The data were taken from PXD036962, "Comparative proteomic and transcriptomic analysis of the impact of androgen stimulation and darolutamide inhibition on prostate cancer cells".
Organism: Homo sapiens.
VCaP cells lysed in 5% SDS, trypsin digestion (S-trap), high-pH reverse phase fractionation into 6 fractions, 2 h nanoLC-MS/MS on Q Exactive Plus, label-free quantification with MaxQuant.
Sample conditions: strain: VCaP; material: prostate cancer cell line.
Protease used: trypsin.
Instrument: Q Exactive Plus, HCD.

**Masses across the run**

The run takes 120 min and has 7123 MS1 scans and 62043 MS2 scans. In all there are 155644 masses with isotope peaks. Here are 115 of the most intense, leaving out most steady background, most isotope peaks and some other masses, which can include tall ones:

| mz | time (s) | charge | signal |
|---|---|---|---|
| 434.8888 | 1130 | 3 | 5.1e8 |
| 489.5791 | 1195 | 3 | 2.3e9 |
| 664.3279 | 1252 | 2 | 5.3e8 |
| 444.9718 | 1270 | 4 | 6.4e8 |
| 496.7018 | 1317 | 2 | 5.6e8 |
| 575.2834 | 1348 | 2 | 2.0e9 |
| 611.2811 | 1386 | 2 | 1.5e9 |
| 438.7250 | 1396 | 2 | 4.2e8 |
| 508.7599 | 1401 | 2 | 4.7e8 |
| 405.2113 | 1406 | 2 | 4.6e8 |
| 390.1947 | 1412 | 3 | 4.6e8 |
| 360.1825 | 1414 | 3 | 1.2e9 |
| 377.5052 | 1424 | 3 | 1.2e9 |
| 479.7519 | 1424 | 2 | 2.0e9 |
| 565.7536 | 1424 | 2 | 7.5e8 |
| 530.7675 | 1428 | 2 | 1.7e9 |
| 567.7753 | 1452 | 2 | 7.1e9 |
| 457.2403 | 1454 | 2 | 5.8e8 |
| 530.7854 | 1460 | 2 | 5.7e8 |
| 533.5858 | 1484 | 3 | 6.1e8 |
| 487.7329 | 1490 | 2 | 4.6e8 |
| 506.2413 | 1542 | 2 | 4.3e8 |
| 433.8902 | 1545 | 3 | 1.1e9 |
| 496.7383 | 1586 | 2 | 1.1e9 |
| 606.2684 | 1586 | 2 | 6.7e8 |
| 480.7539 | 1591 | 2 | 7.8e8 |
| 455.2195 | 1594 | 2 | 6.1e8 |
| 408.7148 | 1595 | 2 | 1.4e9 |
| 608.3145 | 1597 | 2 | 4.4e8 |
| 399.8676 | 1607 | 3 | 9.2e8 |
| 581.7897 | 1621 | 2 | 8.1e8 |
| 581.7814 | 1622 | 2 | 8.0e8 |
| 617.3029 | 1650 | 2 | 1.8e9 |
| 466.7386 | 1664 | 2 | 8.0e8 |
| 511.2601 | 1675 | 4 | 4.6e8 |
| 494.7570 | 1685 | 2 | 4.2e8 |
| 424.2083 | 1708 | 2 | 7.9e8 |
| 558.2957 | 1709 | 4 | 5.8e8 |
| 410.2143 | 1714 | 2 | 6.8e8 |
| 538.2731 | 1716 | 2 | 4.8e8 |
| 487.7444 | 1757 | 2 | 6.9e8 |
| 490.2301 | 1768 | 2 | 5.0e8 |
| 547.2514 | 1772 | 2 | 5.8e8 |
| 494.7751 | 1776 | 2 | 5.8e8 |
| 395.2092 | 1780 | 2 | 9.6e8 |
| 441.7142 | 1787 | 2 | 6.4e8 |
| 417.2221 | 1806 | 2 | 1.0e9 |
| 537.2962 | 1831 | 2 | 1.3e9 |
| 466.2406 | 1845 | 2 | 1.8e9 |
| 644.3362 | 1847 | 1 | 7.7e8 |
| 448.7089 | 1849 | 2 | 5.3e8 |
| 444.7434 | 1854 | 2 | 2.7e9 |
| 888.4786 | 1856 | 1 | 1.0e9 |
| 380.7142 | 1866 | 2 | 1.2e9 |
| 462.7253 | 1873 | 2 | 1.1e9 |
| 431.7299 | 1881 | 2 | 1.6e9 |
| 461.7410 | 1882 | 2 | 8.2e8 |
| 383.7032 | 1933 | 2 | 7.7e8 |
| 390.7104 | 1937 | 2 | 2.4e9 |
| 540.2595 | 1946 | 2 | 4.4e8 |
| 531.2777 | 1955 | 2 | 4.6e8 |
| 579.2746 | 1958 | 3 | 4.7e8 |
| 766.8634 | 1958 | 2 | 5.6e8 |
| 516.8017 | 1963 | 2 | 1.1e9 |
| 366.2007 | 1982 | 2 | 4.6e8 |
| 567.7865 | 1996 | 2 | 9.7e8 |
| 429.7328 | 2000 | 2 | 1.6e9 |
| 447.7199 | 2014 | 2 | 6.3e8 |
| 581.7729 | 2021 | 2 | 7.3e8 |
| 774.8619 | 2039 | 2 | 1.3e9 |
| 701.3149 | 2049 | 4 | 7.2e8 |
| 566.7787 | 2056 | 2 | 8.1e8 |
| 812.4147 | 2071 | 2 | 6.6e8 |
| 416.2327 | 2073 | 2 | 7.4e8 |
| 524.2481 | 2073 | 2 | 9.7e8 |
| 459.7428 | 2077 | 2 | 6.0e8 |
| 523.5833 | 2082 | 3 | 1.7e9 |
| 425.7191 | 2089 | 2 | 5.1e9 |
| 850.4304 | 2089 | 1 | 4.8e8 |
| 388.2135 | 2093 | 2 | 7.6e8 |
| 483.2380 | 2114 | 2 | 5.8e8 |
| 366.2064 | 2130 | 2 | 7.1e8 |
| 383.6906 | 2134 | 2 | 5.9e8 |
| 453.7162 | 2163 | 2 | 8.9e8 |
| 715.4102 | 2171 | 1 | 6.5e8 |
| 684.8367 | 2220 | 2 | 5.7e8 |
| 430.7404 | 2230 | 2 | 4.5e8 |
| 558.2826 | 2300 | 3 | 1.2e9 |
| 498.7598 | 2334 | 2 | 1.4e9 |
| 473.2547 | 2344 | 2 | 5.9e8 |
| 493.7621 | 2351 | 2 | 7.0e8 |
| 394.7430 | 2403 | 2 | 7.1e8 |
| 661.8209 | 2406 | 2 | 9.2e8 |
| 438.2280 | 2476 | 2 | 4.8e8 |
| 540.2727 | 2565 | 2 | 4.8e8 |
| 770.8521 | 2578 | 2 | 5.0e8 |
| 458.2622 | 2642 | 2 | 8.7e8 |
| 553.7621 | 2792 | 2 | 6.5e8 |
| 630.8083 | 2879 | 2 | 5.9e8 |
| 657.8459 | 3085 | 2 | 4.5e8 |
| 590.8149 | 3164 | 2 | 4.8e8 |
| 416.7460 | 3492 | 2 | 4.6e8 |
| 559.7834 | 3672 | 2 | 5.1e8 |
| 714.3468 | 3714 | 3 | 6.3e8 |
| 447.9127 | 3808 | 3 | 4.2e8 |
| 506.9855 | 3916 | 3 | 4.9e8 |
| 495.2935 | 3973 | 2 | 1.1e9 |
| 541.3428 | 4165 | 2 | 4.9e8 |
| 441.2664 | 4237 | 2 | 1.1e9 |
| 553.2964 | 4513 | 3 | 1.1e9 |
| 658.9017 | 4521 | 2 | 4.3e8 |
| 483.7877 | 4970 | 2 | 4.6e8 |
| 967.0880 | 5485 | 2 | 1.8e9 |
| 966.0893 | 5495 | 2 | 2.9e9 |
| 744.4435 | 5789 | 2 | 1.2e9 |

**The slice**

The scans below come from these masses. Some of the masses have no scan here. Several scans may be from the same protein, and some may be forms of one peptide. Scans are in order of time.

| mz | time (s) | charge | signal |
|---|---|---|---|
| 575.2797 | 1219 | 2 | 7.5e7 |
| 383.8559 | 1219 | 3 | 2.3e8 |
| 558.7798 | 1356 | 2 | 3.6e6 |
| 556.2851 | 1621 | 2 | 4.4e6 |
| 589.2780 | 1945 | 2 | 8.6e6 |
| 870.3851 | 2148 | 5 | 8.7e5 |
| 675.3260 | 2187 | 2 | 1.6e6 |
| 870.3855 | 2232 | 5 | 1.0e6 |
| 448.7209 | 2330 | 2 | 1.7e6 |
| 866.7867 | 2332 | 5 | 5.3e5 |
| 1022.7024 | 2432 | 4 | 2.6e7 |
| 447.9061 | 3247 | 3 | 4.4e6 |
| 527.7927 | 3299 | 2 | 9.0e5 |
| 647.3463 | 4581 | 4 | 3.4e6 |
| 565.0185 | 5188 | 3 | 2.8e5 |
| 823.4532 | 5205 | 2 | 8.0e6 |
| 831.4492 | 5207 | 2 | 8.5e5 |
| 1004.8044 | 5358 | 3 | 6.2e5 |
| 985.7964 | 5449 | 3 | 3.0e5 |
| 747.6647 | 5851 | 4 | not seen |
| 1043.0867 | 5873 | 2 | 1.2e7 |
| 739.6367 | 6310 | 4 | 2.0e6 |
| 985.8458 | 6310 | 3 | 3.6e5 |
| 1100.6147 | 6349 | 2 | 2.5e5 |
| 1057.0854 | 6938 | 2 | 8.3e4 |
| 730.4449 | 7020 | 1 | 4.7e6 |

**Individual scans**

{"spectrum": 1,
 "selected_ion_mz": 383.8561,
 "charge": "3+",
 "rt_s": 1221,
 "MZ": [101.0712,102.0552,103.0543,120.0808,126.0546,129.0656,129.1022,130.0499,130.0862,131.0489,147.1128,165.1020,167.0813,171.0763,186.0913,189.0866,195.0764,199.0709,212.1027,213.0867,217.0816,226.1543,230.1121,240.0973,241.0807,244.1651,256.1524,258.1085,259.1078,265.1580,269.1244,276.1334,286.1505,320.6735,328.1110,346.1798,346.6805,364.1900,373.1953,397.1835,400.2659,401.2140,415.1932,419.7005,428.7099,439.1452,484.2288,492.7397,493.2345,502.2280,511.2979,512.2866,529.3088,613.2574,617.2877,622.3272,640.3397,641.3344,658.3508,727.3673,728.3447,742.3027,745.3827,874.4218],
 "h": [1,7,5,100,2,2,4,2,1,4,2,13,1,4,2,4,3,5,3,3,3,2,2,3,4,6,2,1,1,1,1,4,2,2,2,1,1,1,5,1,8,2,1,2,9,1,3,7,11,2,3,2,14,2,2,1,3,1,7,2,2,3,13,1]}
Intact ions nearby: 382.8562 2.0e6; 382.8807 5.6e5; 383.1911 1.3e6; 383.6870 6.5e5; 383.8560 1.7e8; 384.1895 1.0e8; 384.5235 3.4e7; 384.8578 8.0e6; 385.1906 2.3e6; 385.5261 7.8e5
Proposed sequence: FQESEERPK
Certainty: confident
Matched peaks:
mz,ion
101.07,immonium Q
102.06,immonium E
120.08,immonium F
129.10,y(1)-H2O
130.09,y(1)-NH3
147.11,y(1)
189.09,internal ES-CO
199.07,internal ES-H2O
217.08,internal ES
226.15,y(2)-H2O
230.11,internal QE-CO
240.10,internal QE-H2O
244.17,y(2)
256.15,y(4)-H2O 2+
258.11,internal QE
259.11,b(2)-NH3
265.16,y(4) 2+
276.13,b(2)
286.15,internal ER
320.67,y(5)-H2O 2+
364.19,y(6)-H2O 2+
373.20,y(6) 2+
397.18,internal EER-H2O
400.27,y(3)
415.19,internal EER
428.71,y(7)-H2O 2+
492.74,y(8)-H2O 2+
493.23,y(8)-NH3 2+
502.23,b(8) 2+
511.30,y(4)-H2O
512.29,y(4)-NH3
529.31,y(4)
640.34,y(5)-H2O
658.35,y(5)
727.37,y(6)-H2O
745.38,y(6)
874.42,y(7)

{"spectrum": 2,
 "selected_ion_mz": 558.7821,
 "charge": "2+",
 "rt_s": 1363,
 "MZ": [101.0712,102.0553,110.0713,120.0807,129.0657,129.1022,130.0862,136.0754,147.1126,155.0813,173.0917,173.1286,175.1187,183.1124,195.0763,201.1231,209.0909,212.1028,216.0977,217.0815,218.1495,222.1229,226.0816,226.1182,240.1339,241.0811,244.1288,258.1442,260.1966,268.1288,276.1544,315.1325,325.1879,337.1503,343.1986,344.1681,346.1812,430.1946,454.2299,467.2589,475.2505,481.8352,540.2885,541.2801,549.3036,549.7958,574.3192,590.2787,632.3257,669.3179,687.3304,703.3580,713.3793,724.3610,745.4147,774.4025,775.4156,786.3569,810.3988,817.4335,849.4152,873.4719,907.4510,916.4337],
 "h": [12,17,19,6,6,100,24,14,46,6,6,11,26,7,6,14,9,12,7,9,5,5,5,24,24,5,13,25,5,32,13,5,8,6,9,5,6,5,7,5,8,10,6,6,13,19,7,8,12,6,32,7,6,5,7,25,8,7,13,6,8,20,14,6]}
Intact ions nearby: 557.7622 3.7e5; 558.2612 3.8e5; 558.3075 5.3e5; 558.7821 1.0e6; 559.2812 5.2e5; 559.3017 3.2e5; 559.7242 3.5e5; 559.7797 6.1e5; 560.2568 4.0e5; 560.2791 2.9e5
Proposed sequence: LSGATPN(+0.98)GEAAK
Certainty: confident
Matched peaks:
mz,ion
102.06,immonium E
129.10,y(1)-H2O
130.09,y(1)-NH3
147.11,y(1)
173.13,a(2)
183.11,b(2)-H2O
201.12,b(2)
216.10,internal SGA
218.15,y(2)
240.13,b(3)-H2O
258.14,b(3)
344.17,y(7) 2+
475.25,y(5)
590.28,y(6)
669.32,y(7)-H2O
687.33,y(7)
916.43,y(10)

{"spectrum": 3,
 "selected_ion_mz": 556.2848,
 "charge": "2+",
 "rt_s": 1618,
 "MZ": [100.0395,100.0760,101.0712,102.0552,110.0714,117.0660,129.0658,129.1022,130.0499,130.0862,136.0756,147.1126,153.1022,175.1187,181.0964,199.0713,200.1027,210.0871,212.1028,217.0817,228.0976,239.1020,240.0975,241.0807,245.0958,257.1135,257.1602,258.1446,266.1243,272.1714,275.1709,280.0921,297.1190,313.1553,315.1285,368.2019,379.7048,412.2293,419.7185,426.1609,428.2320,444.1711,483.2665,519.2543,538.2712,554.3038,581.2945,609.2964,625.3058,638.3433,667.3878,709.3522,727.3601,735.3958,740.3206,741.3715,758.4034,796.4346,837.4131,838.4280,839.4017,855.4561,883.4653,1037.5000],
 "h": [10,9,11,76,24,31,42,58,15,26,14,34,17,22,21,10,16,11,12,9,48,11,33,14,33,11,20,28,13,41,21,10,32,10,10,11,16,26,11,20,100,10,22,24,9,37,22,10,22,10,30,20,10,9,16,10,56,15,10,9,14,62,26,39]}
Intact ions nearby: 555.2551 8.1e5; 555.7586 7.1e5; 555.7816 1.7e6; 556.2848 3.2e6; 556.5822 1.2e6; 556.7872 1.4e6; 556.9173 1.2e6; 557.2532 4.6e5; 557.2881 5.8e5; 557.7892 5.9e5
Proposed sequence: (+27.99)-VEPPKEEQK
Certainty: fairly confident
Matched peaks:
mz,ion
100.08,a(1)
101.07,immonium Q
102.06,immonium E
129.10,y(1)-H2O
130.09,y(1)-NH3
147.11,y(1)
239.10,b(2)-H2O
257.11,b(2)
257.16,y(2)-H2O
258.14,y(2)-NH3
275.17,y(2)
379.70,y(6) 2+
419.72,y(7)-NH3 2+
428.23,y(7) 2+
581.29,internal PPKEE
709.35,internal PPKEEQ
741.37,y(6)-NH3
758.40,y(6)
838.43,y(7)-NH3
855.46,y(7)

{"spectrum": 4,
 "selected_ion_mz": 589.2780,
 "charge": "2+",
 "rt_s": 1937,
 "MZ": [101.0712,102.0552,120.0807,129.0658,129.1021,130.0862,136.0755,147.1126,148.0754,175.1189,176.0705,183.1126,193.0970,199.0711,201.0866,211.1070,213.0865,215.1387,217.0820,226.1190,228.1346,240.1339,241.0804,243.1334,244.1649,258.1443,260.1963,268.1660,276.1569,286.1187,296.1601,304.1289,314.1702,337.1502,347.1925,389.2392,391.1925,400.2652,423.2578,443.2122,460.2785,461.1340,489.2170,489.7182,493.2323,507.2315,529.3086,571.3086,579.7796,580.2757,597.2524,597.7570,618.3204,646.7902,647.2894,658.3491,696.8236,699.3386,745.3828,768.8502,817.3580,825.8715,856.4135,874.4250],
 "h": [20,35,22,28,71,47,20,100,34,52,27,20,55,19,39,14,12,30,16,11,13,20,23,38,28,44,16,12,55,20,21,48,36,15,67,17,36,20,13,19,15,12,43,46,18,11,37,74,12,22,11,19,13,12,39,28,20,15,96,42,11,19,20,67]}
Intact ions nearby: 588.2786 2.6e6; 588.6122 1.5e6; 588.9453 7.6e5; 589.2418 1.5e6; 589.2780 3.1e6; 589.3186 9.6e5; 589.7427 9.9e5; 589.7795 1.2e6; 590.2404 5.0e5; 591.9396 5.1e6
Against scan 1, this peptide measures about 27.99 Da heavier. Recurring here: that scan's y(1), y(2), y(3), y(4), y(5), y(6) and y(7). Moved by the same mass: that scan's b(2) to 304.13.
Proposed sequence: (+27.99)-FQESEERPK
Certainty: fairly confident
Matched peaks:
mz,ion
101.07,immonium Q
102.06,immonium E
120.08,immonium F
129.10,y(1)-H2O
130.09,y(1)-NH3
147.11,y(1)
148.08,a(1)
176.07,b(1)
244.16,y(2)
286.12,b(2)-H2O
304.13,b(2)
400.27,y(3)
493.23,y(8)-NH3 2+
529.31,y(4)
580.28,prec-H2O 2+
658.35,y(5)
745.38,y(6)
856.41,y(7)-H2O
874.43,y(7)

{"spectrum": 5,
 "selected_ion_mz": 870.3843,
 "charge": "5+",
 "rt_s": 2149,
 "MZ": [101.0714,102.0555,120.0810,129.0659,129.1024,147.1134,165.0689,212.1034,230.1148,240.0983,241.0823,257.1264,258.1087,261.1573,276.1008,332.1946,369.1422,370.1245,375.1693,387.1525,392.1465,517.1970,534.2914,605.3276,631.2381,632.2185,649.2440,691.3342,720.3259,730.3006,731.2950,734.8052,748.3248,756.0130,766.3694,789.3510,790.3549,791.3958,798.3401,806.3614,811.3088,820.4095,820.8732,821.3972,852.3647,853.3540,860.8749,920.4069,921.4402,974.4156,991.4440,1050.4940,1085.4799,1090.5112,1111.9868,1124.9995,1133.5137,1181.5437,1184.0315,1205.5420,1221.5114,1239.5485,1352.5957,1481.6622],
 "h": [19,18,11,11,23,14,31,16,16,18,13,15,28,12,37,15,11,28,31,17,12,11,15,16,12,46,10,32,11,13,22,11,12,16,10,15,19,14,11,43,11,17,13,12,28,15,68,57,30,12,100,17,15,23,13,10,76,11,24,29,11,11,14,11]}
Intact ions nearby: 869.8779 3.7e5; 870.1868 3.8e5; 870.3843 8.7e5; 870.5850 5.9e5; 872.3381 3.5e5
Proposed sequence: M(+15.99)QVDQEEPHVEEQQQQTPAENKAESEEMETSQAGSKDK selected as M+2
Certainty: leaning
Matched peaks:
mz,ion
101.07,immonium Q
102.06,immonium E
129.10,y(1)-H2O
147.11,y(1)
212.10,b(2)-CH4SO
257.13,internal QAG
276.10,b(2)
369.14,internal QEE-H2O
375.17,b(3)
387.15,internal QEE
534.29,y(5)
605.33,y(6)
720.33,y(13) 2+
756.01,y(21) 3+
798.34,b(13) 2+
820.41,y(8)
853.35,b(14)-H2O 2+
1050.49,y(10)
1125.00,b(19) 2+
1133.51,y(21) 2+
1181.54,y(11)
1184.03,y(22) 2+
1239.55,y(23)-NH3 2+

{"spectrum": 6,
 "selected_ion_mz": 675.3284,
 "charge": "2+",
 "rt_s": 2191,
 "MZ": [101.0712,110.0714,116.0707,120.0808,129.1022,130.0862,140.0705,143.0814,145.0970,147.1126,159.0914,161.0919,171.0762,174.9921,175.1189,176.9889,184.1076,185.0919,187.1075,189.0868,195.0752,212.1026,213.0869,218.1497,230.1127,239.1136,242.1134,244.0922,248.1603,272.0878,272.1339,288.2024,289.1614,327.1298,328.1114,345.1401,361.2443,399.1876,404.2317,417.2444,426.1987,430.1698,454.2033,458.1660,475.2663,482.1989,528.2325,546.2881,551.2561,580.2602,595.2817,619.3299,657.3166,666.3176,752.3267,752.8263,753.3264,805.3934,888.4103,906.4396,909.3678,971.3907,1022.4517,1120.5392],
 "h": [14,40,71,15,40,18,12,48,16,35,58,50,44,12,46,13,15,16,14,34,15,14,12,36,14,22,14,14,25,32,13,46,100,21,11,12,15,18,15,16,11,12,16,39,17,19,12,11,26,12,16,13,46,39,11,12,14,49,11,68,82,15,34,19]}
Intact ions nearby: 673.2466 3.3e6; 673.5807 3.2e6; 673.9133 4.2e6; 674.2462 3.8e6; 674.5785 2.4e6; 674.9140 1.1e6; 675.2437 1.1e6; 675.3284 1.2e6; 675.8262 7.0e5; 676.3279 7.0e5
Proposed sequence: QTDVTGEEELTK
Certainty: confident
Matched peaks:
mz,ion
101.07,a(1)
129.10,y(1)-H2O
130.09,y(1)-NH3
147.11,y(1)
212.10,b(2)-H2O
213.09,b(2)-NH3
230.11,b(2)
248.16,y(2)
327.13,b(3)-H2O
328.11,b(3)-NH3
345.14,b(3)
361.24,y(3)
426.20,b(4)-H2O
528.23,b(5)-NH3
619.33,y(5)
666.32,prec-H2O 2+
805.39,y(7)
906.44,y(8)
971.39,b(9)-H2O
1120.54,y(10)

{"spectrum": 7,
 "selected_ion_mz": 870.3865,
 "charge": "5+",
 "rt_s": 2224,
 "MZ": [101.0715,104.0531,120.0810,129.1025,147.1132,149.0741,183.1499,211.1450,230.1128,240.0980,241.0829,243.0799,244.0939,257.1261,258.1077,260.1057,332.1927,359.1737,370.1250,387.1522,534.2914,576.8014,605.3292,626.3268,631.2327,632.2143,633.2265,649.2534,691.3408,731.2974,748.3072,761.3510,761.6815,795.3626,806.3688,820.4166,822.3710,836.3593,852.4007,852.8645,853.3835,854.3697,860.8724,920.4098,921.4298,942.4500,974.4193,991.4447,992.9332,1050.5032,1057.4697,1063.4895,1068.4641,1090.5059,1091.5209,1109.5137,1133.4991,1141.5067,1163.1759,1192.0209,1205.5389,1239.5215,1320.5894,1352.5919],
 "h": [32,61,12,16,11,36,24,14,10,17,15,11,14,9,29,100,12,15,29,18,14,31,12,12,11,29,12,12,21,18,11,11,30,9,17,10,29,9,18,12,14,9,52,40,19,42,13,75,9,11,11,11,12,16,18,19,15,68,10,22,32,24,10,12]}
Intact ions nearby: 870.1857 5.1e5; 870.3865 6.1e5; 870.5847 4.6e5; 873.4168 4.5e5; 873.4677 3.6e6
Proposed sequence: MQVDQEEPHVEEQQQQTPAENKAESEEM(+15.99)ETSQAGSKDK selected as M+2
Certainty: leaning
Alternative assignments: MQVDQEEPHVEEQQQ(+0.98)QTPAENKAESEEM(+15.99)ETSQAGSKDK selected as M+1 - doubtful; MQVDQEEPHVEEQQQQ(+0.98)TPAENKAESEEM(+15.99)ETSQAGSKDK selected as M+1 - doubtful
The 1 Da shift has two readings: isotope or deamidation.
Matched peaks (first sequence):
mz,ion
101.07,immonium Q
104.05,immonium M
129.10,y(1)-H2O
147.11,y(1)
243.08,b(2)-NH3
257.13,internal QAG
260.11,b(2)
359.17,b(3)
387.15,internal QEE
534.29,y(5)
605.33,y(6)
731.30,b(6)
761.35,y(21) 3+
761.68,y(21) 3+ 13C
820.42,y(8)
836.36,y(15) 2+
854.37,b(14) 2+
992.93,y(18) 2+
1050.50,y(10)
1057.47,y(19) 2+
1109.51,y(21)-CH4SO 2+
1141.51,y(21) 2+
1192.02,y(22) 2+

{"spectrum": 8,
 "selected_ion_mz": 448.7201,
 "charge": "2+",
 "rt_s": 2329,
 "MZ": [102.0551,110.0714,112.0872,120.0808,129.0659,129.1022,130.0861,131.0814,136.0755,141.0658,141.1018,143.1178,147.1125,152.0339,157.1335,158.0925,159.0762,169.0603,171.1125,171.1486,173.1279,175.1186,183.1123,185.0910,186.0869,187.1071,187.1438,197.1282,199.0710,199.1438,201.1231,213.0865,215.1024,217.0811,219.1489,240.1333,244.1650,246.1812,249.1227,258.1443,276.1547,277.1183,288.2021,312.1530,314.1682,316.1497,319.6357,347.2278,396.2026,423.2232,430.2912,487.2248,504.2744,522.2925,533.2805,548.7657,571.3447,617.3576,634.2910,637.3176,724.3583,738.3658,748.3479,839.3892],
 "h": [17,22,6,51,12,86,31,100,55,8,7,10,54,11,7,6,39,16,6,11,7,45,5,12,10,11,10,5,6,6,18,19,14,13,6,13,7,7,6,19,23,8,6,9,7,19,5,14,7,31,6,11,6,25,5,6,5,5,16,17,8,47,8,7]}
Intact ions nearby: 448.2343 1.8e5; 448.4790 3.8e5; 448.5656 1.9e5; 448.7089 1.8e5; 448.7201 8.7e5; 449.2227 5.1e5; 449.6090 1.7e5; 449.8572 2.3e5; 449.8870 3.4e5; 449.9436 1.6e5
Proposed sequence: SATDVFEK
Certainty: confident
Matched peaks:
mz,ion
102.06,immonium E
120.08,immonium F
129.10,y(1)-H2O
130.09,y(1)-NH3
131.08,a(2)
141.07,b(2)-H2O
147.11,y(1)
159.08,b(2)
187.11,internal DV-CO
199.07,internal TD-H2O
215.10,internal DV
217.08,internal TD
249.12,internal FE-CO
258.14,y(2)-H2O
276.15,y(2)
277.12,internal FE
316.15,internal TDV
396.20,y(7)-H2O 2+
423.22,y(3)
522.29,y(4)
637.32,y(5)
738.37,y(6)

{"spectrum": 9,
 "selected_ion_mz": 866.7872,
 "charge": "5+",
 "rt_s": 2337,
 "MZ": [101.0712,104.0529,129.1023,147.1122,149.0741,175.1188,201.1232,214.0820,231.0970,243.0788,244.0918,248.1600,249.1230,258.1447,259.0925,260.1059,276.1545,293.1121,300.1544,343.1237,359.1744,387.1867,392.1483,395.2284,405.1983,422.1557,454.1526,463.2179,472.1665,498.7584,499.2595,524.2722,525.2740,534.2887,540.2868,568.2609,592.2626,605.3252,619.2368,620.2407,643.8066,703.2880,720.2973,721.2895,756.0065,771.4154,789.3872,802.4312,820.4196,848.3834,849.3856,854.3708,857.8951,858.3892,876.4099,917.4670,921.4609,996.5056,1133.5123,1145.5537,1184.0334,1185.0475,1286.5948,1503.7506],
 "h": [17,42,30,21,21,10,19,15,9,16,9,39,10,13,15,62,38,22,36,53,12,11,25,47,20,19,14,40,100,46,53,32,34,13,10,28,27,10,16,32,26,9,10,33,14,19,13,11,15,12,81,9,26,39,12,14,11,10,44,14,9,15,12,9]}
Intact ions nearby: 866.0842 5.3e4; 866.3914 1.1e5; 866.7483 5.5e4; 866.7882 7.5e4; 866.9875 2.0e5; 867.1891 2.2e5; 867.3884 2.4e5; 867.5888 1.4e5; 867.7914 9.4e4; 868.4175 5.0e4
Proposed sequence: MQVDQEEPHVEEQQQQTPAENKAESEEMETSQAGSKDK
Certainty: fairly confident
Matched peaks:
mz,ion
101.07,immonium Q
104.05,immonium M
129.10,y(1)-H2O
147.11,y(1)
243.08,b(2)-NH3
260.11,b(2)
359.17,b(3)
534.29,y(5)
605.33,y(6)
756.01,y(21) 3+
820.42,y(8)
854.37,b(14) 2+
921.46,y(9)
1133.51,y(21) 2+
1184.03,y(22) 2+

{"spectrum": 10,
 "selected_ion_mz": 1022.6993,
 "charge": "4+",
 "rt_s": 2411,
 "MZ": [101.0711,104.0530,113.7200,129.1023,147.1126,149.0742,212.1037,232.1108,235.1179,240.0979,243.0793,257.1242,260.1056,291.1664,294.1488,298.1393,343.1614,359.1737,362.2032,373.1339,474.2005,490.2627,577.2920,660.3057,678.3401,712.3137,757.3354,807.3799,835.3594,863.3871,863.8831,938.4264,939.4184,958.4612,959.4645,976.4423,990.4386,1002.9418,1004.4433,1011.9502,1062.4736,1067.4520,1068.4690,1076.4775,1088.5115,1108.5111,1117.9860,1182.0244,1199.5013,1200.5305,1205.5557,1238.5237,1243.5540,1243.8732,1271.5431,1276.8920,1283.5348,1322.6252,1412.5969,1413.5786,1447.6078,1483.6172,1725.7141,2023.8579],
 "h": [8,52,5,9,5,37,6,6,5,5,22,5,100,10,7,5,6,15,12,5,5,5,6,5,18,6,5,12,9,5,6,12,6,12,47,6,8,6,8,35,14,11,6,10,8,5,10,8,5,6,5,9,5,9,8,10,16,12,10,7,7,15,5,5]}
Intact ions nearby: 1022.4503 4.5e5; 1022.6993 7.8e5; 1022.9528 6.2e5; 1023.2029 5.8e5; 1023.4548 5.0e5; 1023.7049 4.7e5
Proposed sequence: MQVDQEEPHVEEQQQQTPAENKAESEEMETSQAGSK selected as M+1
Certainty: tentative
Alternative assignments: MQVDQEEPHVEEQ(+0.98)QQQTPAENKAESEEMETSQAGSK - doubtful; MQVDQEEPHVEEQQQQ(+0.98)TPAENKAESEEMETSQAGSK - doubtful; MQVDQEEPHVEEQQ(+0.98)QQTPAENKAESEEMETSQAGSK - doubtful
Matched peaks (first sequence):
mz,ion
101.07,immonium Q
104.05,immonium M
129.10,y(1)-H2O
147.11,y(1)
232.11,a(2)
235.12,internal PH
243.08,b(2)-NH3
257.12,internal QQ
260.11,b(2)
291.17,y(3)
298.14,internal PAE
343.16,internal QVD
359.17,b(3)
362.20,y(4)
373.13,internal DQE
474.20,b(4)
490.26,y(5)
577.29,y(6)
678.34,y(7)
807.38,y(8)
863.39,y(16) 2+
863.88,y(16) 2+ 13C
938.43,y(9)
1002.94,y(19)-H2O 2+
1011.95,y(19) 2+
1062.47,y(20) 2+
1067.45,y(10)
1076.48,y(29) 3+
1117.99,y(21)-NH3 2+
1182.02,y(22)-NH3 2+
1238.52,b(21) 2+
1243.55,y(33) 3+
1283.53,y(12)
1412.60,y(13)
1447.61,y(26) 2+
1483.62,y(14)

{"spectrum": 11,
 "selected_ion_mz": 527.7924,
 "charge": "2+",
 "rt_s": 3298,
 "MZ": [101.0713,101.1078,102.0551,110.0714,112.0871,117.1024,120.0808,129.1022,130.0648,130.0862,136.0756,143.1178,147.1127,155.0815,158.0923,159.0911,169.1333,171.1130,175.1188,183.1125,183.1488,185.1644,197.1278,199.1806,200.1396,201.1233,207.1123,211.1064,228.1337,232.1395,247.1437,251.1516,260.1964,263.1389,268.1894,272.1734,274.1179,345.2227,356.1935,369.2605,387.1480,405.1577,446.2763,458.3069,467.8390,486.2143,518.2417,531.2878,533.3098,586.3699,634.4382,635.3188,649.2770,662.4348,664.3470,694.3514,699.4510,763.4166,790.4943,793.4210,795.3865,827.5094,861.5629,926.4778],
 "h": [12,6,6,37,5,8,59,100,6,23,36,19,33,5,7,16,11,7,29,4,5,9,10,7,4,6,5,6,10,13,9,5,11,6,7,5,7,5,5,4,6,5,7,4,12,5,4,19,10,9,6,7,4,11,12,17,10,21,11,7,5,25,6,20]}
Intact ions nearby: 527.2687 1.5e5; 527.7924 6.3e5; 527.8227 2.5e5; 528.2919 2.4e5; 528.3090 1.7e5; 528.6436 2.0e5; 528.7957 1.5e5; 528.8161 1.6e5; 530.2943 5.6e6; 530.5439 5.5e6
Proposed sequence: KYVMSWIK
Certainty: confident
Matched peaks:
mz,ion
101.11,a(1)
129.10,y(1)-H2O
130.09,y(1)-NH3
136.08,immonium Y
147.11,y(1)
159.09,immonium W
260.20,y(2)
387.15,internal MSW-H2O
405.16,internal MSW
446.28,y(3)
518.24,internal MSWI
533.31,y(4)
664.35,y(5)
763.42,y(6)
795.39,b(6)
926.48,y(7)

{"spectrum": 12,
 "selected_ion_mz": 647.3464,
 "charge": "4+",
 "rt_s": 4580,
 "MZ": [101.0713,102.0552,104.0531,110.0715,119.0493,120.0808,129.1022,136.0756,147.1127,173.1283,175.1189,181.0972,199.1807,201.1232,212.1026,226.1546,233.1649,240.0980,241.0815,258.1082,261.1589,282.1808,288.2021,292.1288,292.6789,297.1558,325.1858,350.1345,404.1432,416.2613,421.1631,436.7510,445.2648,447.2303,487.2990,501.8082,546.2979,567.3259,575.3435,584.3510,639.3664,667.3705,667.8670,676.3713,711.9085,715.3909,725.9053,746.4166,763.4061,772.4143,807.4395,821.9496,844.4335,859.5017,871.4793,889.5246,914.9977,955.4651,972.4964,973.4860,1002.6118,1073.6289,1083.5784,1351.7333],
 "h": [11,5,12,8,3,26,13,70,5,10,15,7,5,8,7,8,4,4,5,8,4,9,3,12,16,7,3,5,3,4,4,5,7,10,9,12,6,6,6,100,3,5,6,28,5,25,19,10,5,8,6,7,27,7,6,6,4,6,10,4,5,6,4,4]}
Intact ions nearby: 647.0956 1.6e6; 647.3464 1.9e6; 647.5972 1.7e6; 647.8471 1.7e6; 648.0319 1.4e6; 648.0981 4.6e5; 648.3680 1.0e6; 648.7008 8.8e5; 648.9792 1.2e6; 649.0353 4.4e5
Proposed sequence: no peptide assigned
Several fragments fit a peptide of similar m/z: LSVVFGEHTLLVTVSGQR [z=3] - y(1) 175.12, b(2) 201.12, y(4) 447.23, y(5) 546.30, y(7) 746.42, y(8) 859.50, y(10) 1073.63, b(10) 1083.58

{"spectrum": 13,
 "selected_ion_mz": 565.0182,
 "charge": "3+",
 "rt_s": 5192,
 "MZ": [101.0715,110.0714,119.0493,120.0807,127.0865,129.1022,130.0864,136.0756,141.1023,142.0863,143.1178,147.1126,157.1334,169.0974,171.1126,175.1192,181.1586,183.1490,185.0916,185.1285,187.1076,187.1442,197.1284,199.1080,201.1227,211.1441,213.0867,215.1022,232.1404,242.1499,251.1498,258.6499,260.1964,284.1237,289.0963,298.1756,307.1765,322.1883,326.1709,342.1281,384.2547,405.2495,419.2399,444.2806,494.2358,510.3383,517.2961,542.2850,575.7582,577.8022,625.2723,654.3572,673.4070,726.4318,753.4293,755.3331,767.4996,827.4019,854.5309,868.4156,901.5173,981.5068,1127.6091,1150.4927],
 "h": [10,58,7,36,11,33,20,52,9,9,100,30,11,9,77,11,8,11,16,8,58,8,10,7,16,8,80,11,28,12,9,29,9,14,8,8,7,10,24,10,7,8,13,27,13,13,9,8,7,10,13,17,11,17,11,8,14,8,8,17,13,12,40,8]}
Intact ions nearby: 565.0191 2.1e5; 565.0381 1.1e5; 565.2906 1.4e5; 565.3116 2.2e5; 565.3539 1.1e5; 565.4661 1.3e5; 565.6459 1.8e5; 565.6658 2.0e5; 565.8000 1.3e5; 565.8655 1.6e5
Proposed sequence: HLAPPPLLSPLLPSIK
Certainty: confident
Matched peaks:
mz,ion
110.07,immonium H
129.10,y(1)-H2O
130.09,y(1)-NH3
147.11,y(1)
251.15,b(2)
258.65,b(5) 2+
260.20,y(2)
298.18,internal LSP
307.18,b(6) 2+
322.19,b(3)
384.25,y(7) 2+
405.25,internal PPPL
419.24,b(4)
444.28,y(4)
726.43,b(7)
767.50,y(7)
854.53,y(8)

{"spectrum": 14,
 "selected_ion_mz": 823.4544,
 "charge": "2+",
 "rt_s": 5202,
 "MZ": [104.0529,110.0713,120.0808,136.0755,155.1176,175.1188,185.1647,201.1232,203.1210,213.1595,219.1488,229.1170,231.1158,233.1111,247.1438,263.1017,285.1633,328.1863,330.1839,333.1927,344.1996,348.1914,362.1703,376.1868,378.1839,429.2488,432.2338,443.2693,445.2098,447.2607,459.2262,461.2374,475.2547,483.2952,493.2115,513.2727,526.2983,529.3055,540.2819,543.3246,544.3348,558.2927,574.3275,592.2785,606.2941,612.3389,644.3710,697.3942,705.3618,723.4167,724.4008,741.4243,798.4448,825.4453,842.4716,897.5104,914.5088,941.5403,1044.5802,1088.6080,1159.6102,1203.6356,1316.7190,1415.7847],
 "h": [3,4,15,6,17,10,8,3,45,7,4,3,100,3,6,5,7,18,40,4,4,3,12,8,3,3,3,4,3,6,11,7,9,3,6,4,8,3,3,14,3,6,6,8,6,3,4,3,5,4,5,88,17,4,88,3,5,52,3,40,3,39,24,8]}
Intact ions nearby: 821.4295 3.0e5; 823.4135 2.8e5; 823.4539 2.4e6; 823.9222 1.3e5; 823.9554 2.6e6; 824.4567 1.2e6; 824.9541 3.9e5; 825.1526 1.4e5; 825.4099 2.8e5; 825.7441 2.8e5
Proposed sequence: VMVLDFVTPTPLGTR
Certainty: confident
Matched peaks:
mz,ion
104.05,immonium M
120.08,immonium F
175.12,y(1)
185.16,internal VL-CO
201.12,internal VT
203.12,a(2)
213.16,internal VL
219.15,internal FV-CO
229.12,internal LD
231.12,b(2)
247.14,internal FV
263.10,internal DF
328.19,internal VLD
330.18,b(3)
344.20,internal MVL
348.19,internal FVT
362.17,internal DFV
376.19,internal LDF
429.25,y(4)-NH3
443.27,b(4)
459.23,internal MVLD
475.25,internal VLDF
526.30,y(5)-NH3
540.28,b(5)-H2O
543.32,y(5)
558.29,b(5)
644.37,y(6)
705.36,b(6)
723.42,y(7)-H2O
724.40,y(7)-NH3
741.42,y(7)
825.45,y(8)-NH3
842.47,y(8)
941.54,y(9)
1088.61,y(10)
1203.64,y(11)
1316.72,y(12)
1415.78,y(13)

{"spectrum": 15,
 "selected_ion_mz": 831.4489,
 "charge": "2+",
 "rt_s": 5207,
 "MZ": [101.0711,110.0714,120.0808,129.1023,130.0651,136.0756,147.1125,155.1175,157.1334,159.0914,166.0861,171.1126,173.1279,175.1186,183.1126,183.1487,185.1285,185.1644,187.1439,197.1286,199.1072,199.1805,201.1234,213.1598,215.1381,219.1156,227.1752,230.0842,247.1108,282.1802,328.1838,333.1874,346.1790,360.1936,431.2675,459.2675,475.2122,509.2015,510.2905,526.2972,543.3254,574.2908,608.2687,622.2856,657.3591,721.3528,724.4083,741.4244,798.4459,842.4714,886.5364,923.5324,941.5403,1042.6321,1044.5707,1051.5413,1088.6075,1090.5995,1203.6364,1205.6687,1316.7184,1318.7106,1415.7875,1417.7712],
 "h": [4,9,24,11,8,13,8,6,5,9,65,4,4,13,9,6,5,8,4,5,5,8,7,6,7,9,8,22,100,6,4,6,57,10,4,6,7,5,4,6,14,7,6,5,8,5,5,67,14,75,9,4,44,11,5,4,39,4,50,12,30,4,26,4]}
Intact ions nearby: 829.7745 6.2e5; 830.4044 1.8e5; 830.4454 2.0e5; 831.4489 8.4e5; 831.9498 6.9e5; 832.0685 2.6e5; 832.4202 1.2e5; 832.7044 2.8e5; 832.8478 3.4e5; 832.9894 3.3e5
Relative to scan 14, the neutral mass is about 15.99 Da heavier. Recurring here: scan 14's y(5), y(7), y(8), y(9), y(10), y(11), y(12) and y(13). Shifted by that mass: scan 14's b(2) to 247.11, b(3) to 346.18, b(4) to 459.27, b(5) to 574.29, b(6) to 721.35.
Proposed sequence: VM(+15.99)VLDFVTPTPLGTR
Certainty: confident
Matched peaks:
mz,ion
120.08,immonium F
171.11,internal LG
173.13,internal VT-CO
175.12,y(1)
183.11,b(2)-CH4SO
185.16,internal VL-CO
199.11,internal TP
201.12,internal VT
213.16,internal VL
219.12,a(2)
247.11,b(2)
282.18,b(3)-CH4SO
328.18,internal VLD
333.19,y(3)
346.18,b(3)
360.19,internal M(+15.99)VL
431.27,a(4)
459.27,b(4)
510.29,b(5)-CH4SO
526.30,y(5)-NH3
543.33,y(5)
574.29,b(5)
657.36,b(6)-CH4SO
721.35,b(6)
741.42,y(7)
842.47,y(8)
923.53,y(9)-H2O
941.54,y(9)
1088.61,y(10)
1203.64,y(11)
1316.72,y(12)
1415.79,y(13)

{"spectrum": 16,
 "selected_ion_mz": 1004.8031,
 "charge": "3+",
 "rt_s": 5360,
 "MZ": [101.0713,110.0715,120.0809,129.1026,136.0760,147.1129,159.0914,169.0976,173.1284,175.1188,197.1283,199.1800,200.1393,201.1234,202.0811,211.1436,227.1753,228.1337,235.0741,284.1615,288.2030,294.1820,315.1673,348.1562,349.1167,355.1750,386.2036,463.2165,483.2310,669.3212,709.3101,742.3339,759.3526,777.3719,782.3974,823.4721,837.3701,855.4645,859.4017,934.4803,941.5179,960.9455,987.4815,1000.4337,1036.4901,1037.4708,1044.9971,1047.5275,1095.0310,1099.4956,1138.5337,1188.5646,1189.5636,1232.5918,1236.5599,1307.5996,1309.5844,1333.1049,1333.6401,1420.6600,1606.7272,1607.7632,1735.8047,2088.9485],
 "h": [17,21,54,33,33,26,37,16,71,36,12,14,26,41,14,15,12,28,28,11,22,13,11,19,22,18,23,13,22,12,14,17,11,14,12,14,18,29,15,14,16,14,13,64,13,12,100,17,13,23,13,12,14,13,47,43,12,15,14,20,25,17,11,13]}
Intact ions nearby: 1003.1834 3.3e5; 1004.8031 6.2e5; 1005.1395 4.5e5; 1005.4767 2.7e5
Proposed sequence: TVM(+15.99)SNSTSVPAWQWLAHVYQSQGMMR selected as M+1
Certainty: tentative
Alternative assignments: TVM(+15.99)SN(+0.98)STSVPAWQWLAHVYQSQGMMR - tentative
The 1 Da shift has two readings: isotope or deamidation.
Matched peaks (first sequence):
mz,ion
101.07,immonium Q
110.07,immonium H
136.08,immonium Y
159.09,immonium W
169.10,internal PA
173.13,a(2)
175.12,y(1)
197.13,internal VP
201.12,b(2)
202.08,internal SN
235.07,internal M(+15.99)S
284.16,b(3)-CH4SO
348.16,b(3)
349.12,internal M(+15.99)SN
355.18,internal PAW
483.23,internal PAWQ
709.31,y(6)
782.40,internal PAWQWL
837.37,y(7)
859.40,y(14)-NH3 2+
960.95,y(15) 2+
1000.43,y(8)
1036.49,y(17)-NH3 2+
1045.00,y(17) 2+
1099.50,y(9)
1188.56,y(20) 2+
1236.56,y(10)
1307.60,y(11)
1420.66,y(12)

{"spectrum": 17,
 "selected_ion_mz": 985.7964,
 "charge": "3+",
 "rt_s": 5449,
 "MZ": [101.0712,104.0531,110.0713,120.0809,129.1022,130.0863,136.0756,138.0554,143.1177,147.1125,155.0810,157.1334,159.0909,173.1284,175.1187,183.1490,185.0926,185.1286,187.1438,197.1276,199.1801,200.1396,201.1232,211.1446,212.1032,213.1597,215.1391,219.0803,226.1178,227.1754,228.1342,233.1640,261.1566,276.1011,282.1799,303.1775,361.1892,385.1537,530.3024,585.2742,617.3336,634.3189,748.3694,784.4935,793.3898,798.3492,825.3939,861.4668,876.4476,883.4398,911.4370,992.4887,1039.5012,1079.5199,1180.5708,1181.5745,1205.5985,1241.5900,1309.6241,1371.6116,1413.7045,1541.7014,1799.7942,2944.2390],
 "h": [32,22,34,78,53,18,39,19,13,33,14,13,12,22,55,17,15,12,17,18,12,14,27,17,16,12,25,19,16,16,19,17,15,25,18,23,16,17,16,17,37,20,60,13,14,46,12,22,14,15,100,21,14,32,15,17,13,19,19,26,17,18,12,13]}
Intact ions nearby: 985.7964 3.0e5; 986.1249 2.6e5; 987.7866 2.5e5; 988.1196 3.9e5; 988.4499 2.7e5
Proposed sequence: HSAGNSMLIPSMSVTMETSMIMSNIQR selected as M+2
Certainty: confident
Matched peaks:
mz,ion
101.07,immonium Q
104.05,immonium M
110.07,immonium H
175.12,y(1)
303.18,y(2)
530.30,y(4)
617.33,y(5)
748.37,y(6)
798.35,b(8)
861.47,y(7)
883.44,a(9)
911.44,b(9)
992.49,y(8)
1079.52,y(9)
1180.57,y(10)
1181.57,y(10) 13C
1309.62,y(11)
1541.70,y(13)

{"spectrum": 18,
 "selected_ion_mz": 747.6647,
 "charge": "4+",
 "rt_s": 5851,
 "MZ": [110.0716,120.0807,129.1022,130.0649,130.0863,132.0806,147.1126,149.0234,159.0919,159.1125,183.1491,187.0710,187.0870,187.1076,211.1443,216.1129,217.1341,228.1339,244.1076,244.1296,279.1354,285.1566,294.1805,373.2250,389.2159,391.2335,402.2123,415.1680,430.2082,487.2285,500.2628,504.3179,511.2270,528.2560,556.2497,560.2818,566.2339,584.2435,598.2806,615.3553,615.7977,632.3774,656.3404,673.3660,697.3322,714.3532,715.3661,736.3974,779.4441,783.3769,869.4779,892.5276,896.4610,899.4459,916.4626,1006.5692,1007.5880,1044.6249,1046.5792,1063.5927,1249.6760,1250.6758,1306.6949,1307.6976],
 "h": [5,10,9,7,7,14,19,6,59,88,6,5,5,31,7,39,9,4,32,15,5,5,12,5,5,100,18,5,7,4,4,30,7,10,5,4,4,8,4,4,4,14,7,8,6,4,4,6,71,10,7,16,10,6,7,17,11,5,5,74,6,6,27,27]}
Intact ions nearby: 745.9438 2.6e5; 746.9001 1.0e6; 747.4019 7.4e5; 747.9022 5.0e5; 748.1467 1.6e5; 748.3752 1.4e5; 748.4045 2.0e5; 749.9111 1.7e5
Proposed sequence: unassigned
Several fragments fit a peptide of similar m/z: SVGWGNIFQLPFK [z=2] - y(1) 147.11, b(2) 187.11, b(3) 244.13, y(2) 294.18, y(3) 391.23, b(4) 430.21, b(5) 487.23, y(4) 504.32, y(5) 632.38, b(7) 714.35, y(6) 779.44, y(7) 892.53, y(8) 1006.57, y(9) 1063.59, y(10) 1249.68, y(11) 1306.69

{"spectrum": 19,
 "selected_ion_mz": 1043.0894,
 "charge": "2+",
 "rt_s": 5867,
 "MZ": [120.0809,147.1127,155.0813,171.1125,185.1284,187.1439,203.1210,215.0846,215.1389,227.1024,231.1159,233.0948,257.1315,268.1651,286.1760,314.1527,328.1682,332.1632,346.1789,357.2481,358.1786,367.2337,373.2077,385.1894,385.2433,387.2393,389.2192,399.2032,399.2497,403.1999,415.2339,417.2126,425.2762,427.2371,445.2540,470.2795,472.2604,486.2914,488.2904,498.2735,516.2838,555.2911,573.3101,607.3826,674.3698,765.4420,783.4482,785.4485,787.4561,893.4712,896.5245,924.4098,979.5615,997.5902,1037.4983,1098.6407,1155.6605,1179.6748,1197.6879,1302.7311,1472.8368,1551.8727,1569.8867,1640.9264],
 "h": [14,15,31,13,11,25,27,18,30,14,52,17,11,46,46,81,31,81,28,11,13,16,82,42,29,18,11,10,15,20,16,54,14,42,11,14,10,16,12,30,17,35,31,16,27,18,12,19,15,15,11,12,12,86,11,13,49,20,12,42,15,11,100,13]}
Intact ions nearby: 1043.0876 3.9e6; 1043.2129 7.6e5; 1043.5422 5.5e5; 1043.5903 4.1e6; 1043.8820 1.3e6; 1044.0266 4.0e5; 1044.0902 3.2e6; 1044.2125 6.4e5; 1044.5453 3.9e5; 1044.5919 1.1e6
Proposed sequence: VMTIAPGLFGTPLLTSLPEK
Certainty: confident
Matched peaks:
mz,ion
120.08,immonium F
147.11,y(1)
155.08,internal PG
171.11,internal GL
185.13,internal IA
187.14,internal TI-CO
203.12,a(2)
215.08,internal MT-H2O
215.14,internal TI
227.10,internal PE
231.12,b(2)
233.09,internal MT
268.17,internal PGL
286.18,internal TIA
314.15,b(3)-H2O
328.17,internal MTI-H2O
332.16,b(3)
346.18,internal MTI
373.21,y(3)
403.20,internal FGTP
415.23,internal PGLF
425.28,internal TPLL
427.24,b(4)-H2O
486.29,y(4)
488.29,a(5)
498.27,b(5)-H2O
516.28,b(5)
674.37,y(6)
783.45,b(8)
785.45,y(15) 2+
787.46,y(7)
997.59,y(9)
1098.64,y(10)
1155.66,y(11)
1302.73,y(12)
1472.84,y(14)
1551.87,y(15)-H2O
1569.89,y(15)
1640.93,y(16)

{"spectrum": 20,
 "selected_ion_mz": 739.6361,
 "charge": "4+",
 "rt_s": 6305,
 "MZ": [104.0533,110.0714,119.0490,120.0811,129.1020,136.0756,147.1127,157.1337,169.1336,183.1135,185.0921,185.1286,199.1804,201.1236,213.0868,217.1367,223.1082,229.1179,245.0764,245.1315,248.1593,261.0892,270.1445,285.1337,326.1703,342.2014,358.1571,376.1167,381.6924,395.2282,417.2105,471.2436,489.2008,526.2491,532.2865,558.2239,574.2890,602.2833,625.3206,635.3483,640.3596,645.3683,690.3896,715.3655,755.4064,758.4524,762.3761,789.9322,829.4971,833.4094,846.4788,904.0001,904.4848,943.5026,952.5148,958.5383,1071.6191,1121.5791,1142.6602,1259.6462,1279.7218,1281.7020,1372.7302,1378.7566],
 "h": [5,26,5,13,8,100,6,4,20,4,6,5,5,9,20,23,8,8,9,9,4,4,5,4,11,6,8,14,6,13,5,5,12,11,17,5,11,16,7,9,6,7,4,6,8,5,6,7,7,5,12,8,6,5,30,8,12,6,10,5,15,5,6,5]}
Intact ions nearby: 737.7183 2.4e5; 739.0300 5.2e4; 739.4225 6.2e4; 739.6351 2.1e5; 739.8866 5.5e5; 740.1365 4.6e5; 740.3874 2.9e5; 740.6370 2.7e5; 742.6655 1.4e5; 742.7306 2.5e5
Proposed sequence: IMEDLLSSYPDLAEVHALEALIHFTK
Certainty: confident
Matched peaks:
mz,ion
104.05,immonium M
110.07,immonium H
120.08,immonium F
129.10,y(1)-H2O
136.08,immonium Y
147.11,y(1)
157.13,internal LA-CO
183.11,internal LS-H2O
185.09,internal PD-CO
185.13,internal LA
201.12,internal LS
213.09,internal PD
217.14,a(2)
229.12,internal DL
245.08,internal ED
245.13,b(2)
248.16,y(2)
261.09,internal ME
285.13,internal HF
326.17,internal PDL
342.20,internal DLL
376.12,internal MED
395.23,y(3)
471.24,internal EDLL
489.20,b(4)
526.25,internal PDLAE
532.29,y(4)
574.29,a(5)
602.28,b(5)
625.32,internal PDLAEV
635.35,y(17) 3+
640.36,y(11) 2+
645.37,y(5)
715.37,b(6)
758.45,y(6)
789.93,y(14) 2+
829.50,y(7)
846.48,y(15) 2+
904.00,y(16) 2+
904.48,y(24) 3+
943.50,y(17)-H2O 2+
952.51,y(17) 2+
958.54,y(8)
1071.62,y(9)
1142.66,y(10)
1279.72,y(11)

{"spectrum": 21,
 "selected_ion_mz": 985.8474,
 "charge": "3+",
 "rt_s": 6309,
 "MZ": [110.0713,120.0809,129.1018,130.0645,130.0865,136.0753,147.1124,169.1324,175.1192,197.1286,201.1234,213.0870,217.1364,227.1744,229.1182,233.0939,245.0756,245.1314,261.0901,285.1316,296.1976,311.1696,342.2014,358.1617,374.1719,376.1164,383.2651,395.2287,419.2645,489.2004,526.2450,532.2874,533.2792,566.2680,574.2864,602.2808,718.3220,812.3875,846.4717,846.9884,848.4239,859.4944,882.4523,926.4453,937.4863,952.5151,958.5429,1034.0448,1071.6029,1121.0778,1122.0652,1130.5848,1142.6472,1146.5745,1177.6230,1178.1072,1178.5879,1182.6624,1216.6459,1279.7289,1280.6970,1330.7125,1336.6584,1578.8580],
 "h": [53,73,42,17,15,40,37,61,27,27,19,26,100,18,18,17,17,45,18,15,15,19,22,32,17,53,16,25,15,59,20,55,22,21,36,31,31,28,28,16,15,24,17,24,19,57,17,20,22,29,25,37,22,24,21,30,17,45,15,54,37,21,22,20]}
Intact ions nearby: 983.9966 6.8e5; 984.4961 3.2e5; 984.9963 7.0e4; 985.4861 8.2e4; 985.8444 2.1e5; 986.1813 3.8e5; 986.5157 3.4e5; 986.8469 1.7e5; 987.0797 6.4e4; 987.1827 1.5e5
Same neutral mass as scan 20, in a different charge state and at about the same time. The peaks in common include that scan's y(3), y(4), y(8), y(9), y(10), y(11), y(15) 2+ and y(17) 2+.
Proposed sequence: IMEDLLSSYPDLAEVHALEALIHFTK
Certainty: confident
Matched peaks:
mz,ion
110.07,immonium H
120.08,immonium F
129.10,y(1)-H2O
130.09,y(1)-NH3
136.08,immonium Y
147.11,y(1)
201.12,internal LS
213.09,internal PD
217.14,a(2)
227.17,internal LL
229.12,internal DL
233.09,internal ME-CO
245.08,internal ED
245.13,b(2)
261.09,internal ME
285.13,internal HF
342.20,internal DLL
358.16,internal EDL
374.17,b(3)
376.12,internal MED
395.23,y(3)
489.20,b(4)
532.29,y(4)
574.29,a(5)
602.28,b(5)
846.47,y(15) 2+
952.52,y(17) 2+
958.54,y(8)
1034.04,y(18) 2+
1071.60,y(9)
1121.08,y(20) 2+
1142.65,y(10)
1177.62,y(21) 2+
1279.73,y(11)
1578.86,y(14)

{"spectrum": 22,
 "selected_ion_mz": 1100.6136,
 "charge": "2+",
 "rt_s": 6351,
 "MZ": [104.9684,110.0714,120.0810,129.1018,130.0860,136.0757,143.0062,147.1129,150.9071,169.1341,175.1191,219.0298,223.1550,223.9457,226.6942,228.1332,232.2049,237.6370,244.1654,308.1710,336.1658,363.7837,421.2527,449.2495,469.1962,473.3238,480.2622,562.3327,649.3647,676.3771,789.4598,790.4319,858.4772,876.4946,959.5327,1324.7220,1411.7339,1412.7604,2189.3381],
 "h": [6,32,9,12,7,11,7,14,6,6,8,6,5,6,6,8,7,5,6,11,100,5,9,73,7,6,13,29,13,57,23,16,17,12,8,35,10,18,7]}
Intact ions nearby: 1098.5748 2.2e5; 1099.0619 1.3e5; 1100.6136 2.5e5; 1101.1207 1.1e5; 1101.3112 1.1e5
Proposed sequence: (+27.99)-VAHILNISPPLNLNPVWFK
Certainty: leaning
Matched peaks:
mz,ion
110.07,immonium H
120.08,immonium F
129.10,y(1)-H2O
130.09,y(1)-NH3
147.11,y(1)
228.13,internal LN
308.17,a(3)
336.17,b(3)
421.25,a(4)
449.25,b(4)
480.26,y(3)
562.33,b(5)
649.36,b(12) 2+
676.38,b(6)
789.46,b(7)
858.48,b(8)-H2O
876.49,b(8)

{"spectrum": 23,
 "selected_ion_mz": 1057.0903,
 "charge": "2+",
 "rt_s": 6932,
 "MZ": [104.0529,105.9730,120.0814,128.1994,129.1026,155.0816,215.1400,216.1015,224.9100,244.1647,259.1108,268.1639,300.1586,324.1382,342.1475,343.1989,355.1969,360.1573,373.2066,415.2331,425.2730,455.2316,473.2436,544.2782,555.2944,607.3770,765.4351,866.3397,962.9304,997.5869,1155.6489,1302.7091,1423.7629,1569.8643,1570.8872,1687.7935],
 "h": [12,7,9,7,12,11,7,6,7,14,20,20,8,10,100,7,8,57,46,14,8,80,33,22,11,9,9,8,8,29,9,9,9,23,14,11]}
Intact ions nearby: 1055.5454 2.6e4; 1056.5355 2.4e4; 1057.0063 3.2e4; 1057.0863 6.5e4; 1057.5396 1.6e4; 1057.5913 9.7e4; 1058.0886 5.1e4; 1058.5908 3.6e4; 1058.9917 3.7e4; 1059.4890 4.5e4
Proposed sequence: (+27.99)-VMTIAPGLFGTPLLTSLPEK
Certainty: tentative
Matched peaks:
mz,ion
104.05,immonium M
120.08,immonium F
129.10,y(1)-H2O
155.08,internal PG
215.14,internal TI
259.11,b(2)
268.16,internal PGL
342.15,b(3)-H2O
355.20,y(3)-H2O
360.16,b(3)
373.21,y(3)
415.23,internal PGLF
425.27,internal TPLL
455.23,b(4)-H2O
473.24,b(4)
544.28,b(5)
997.59,y(9)
1155.65,y(11)
1302.71,y(12)
1569.86,y(15)

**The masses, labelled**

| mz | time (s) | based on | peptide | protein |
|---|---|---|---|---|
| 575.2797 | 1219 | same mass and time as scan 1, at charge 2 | FQESEERPK | HSPA4 |
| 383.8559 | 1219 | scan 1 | FQESEERPK | HSPA4 |
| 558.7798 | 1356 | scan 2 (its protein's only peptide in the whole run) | LSGATPN(+0.98)GEAAK | PPFIBP2 (rests on one peptide) |
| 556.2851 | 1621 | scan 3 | (+27.99)-VEPPKEEQK | HSPA4 |
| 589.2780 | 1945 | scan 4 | (+27.99)-FQESEERPK | HSPA4 |
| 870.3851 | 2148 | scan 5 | M(+15.99)QVDQEEPHVEEQQQQTPAENKAESEEMETSQAGSKDK selected as M+2 (uncertain) | HSPA4, if the peptide is right |
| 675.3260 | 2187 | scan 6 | QTDVTGEEELTK | MDC1 |
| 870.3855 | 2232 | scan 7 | MQVDQEEPHVEEQQQQTPAENKAESEEM(+15.99)ETSQAGSKDK selected as M+2 (uncertain) | HSPA4 |
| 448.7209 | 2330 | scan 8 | SATDVFEK | CHPT1 |
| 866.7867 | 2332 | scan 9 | MQVDQEEPHVEEQQQQTPAENKAESEEMETSQAGSKDK | HSPA4 |
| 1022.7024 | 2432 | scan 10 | MQVDQEEPHVEEQQQQTPAENKAESEEMETSQAGSK selected as M+1 (uncertain) | HSPA4, if the peptide is right |
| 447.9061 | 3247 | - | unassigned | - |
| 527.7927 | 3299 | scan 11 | KYVMSWIK | METAP2 |
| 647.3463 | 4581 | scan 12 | unassigned | - |
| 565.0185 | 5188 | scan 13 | HLAPPPLLSPLLPSIK | MDC1 |
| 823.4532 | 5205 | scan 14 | VMVLDFVTPTPLGTR | TXNRD1 |
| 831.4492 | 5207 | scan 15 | VM(+15.99)VLDFVTPTPLGTR | TXNRD1 |
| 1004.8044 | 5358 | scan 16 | TVM(+15.99)SNSTSVPAWQWLAHVYQSQGMMR selected as M+1 (uncertain) | SKIC3 |
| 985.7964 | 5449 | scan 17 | HSAGNSMLIPSMSVTMETSMIMSNIQR selected as M+2 | FKBP15 |
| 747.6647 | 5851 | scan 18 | unassigned | - |
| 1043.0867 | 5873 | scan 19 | VMTIAPGLFGTPLLTSLPEK | HSD17B10 |
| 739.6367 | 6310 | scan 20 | IMEDLLSSYPDLAEVHALEALIHFTK | SKIC3 |
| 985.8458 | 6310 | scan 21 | IMEDLLSSYPDLAEVHALEALIHFTK | SKIC3 |
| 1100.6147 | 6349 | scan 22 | (+27.99)-VAHILNISPPLNLNPVWFK (uncertain) | HSDL2, if the peptide is right |
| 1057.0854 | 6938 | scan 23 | (+27.99)-VMTIAPGLFGTPLLTSLPEK (only a guess) | HSD17B10, if the peptide is right |
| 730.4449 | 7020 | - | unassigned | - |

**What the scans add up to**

- Scans 1, 3, 4, 7 and 9: 3 peptides of Heat shock 70 kDa protein 4 (HSPA4, P34932). These scans cover residues 522-559, 689-697 and 790-798 of its 840 residues. Scans 5 and 10 may belong here too.
- Scans 6 and 13: 2 peptides of Mediator of DNA damage checkpoint protein 1 (MDC1, Q14676). These scans cover residues 843-854 and 1060-1075 of its 2089 residues.
- Scans 16, 20 and 21: 2 peptides of Superkiller complex protein 3 (SKIC3, Q6PGP7). These scans cover residues 408-433 and 1392-1417 of its 1564 residues.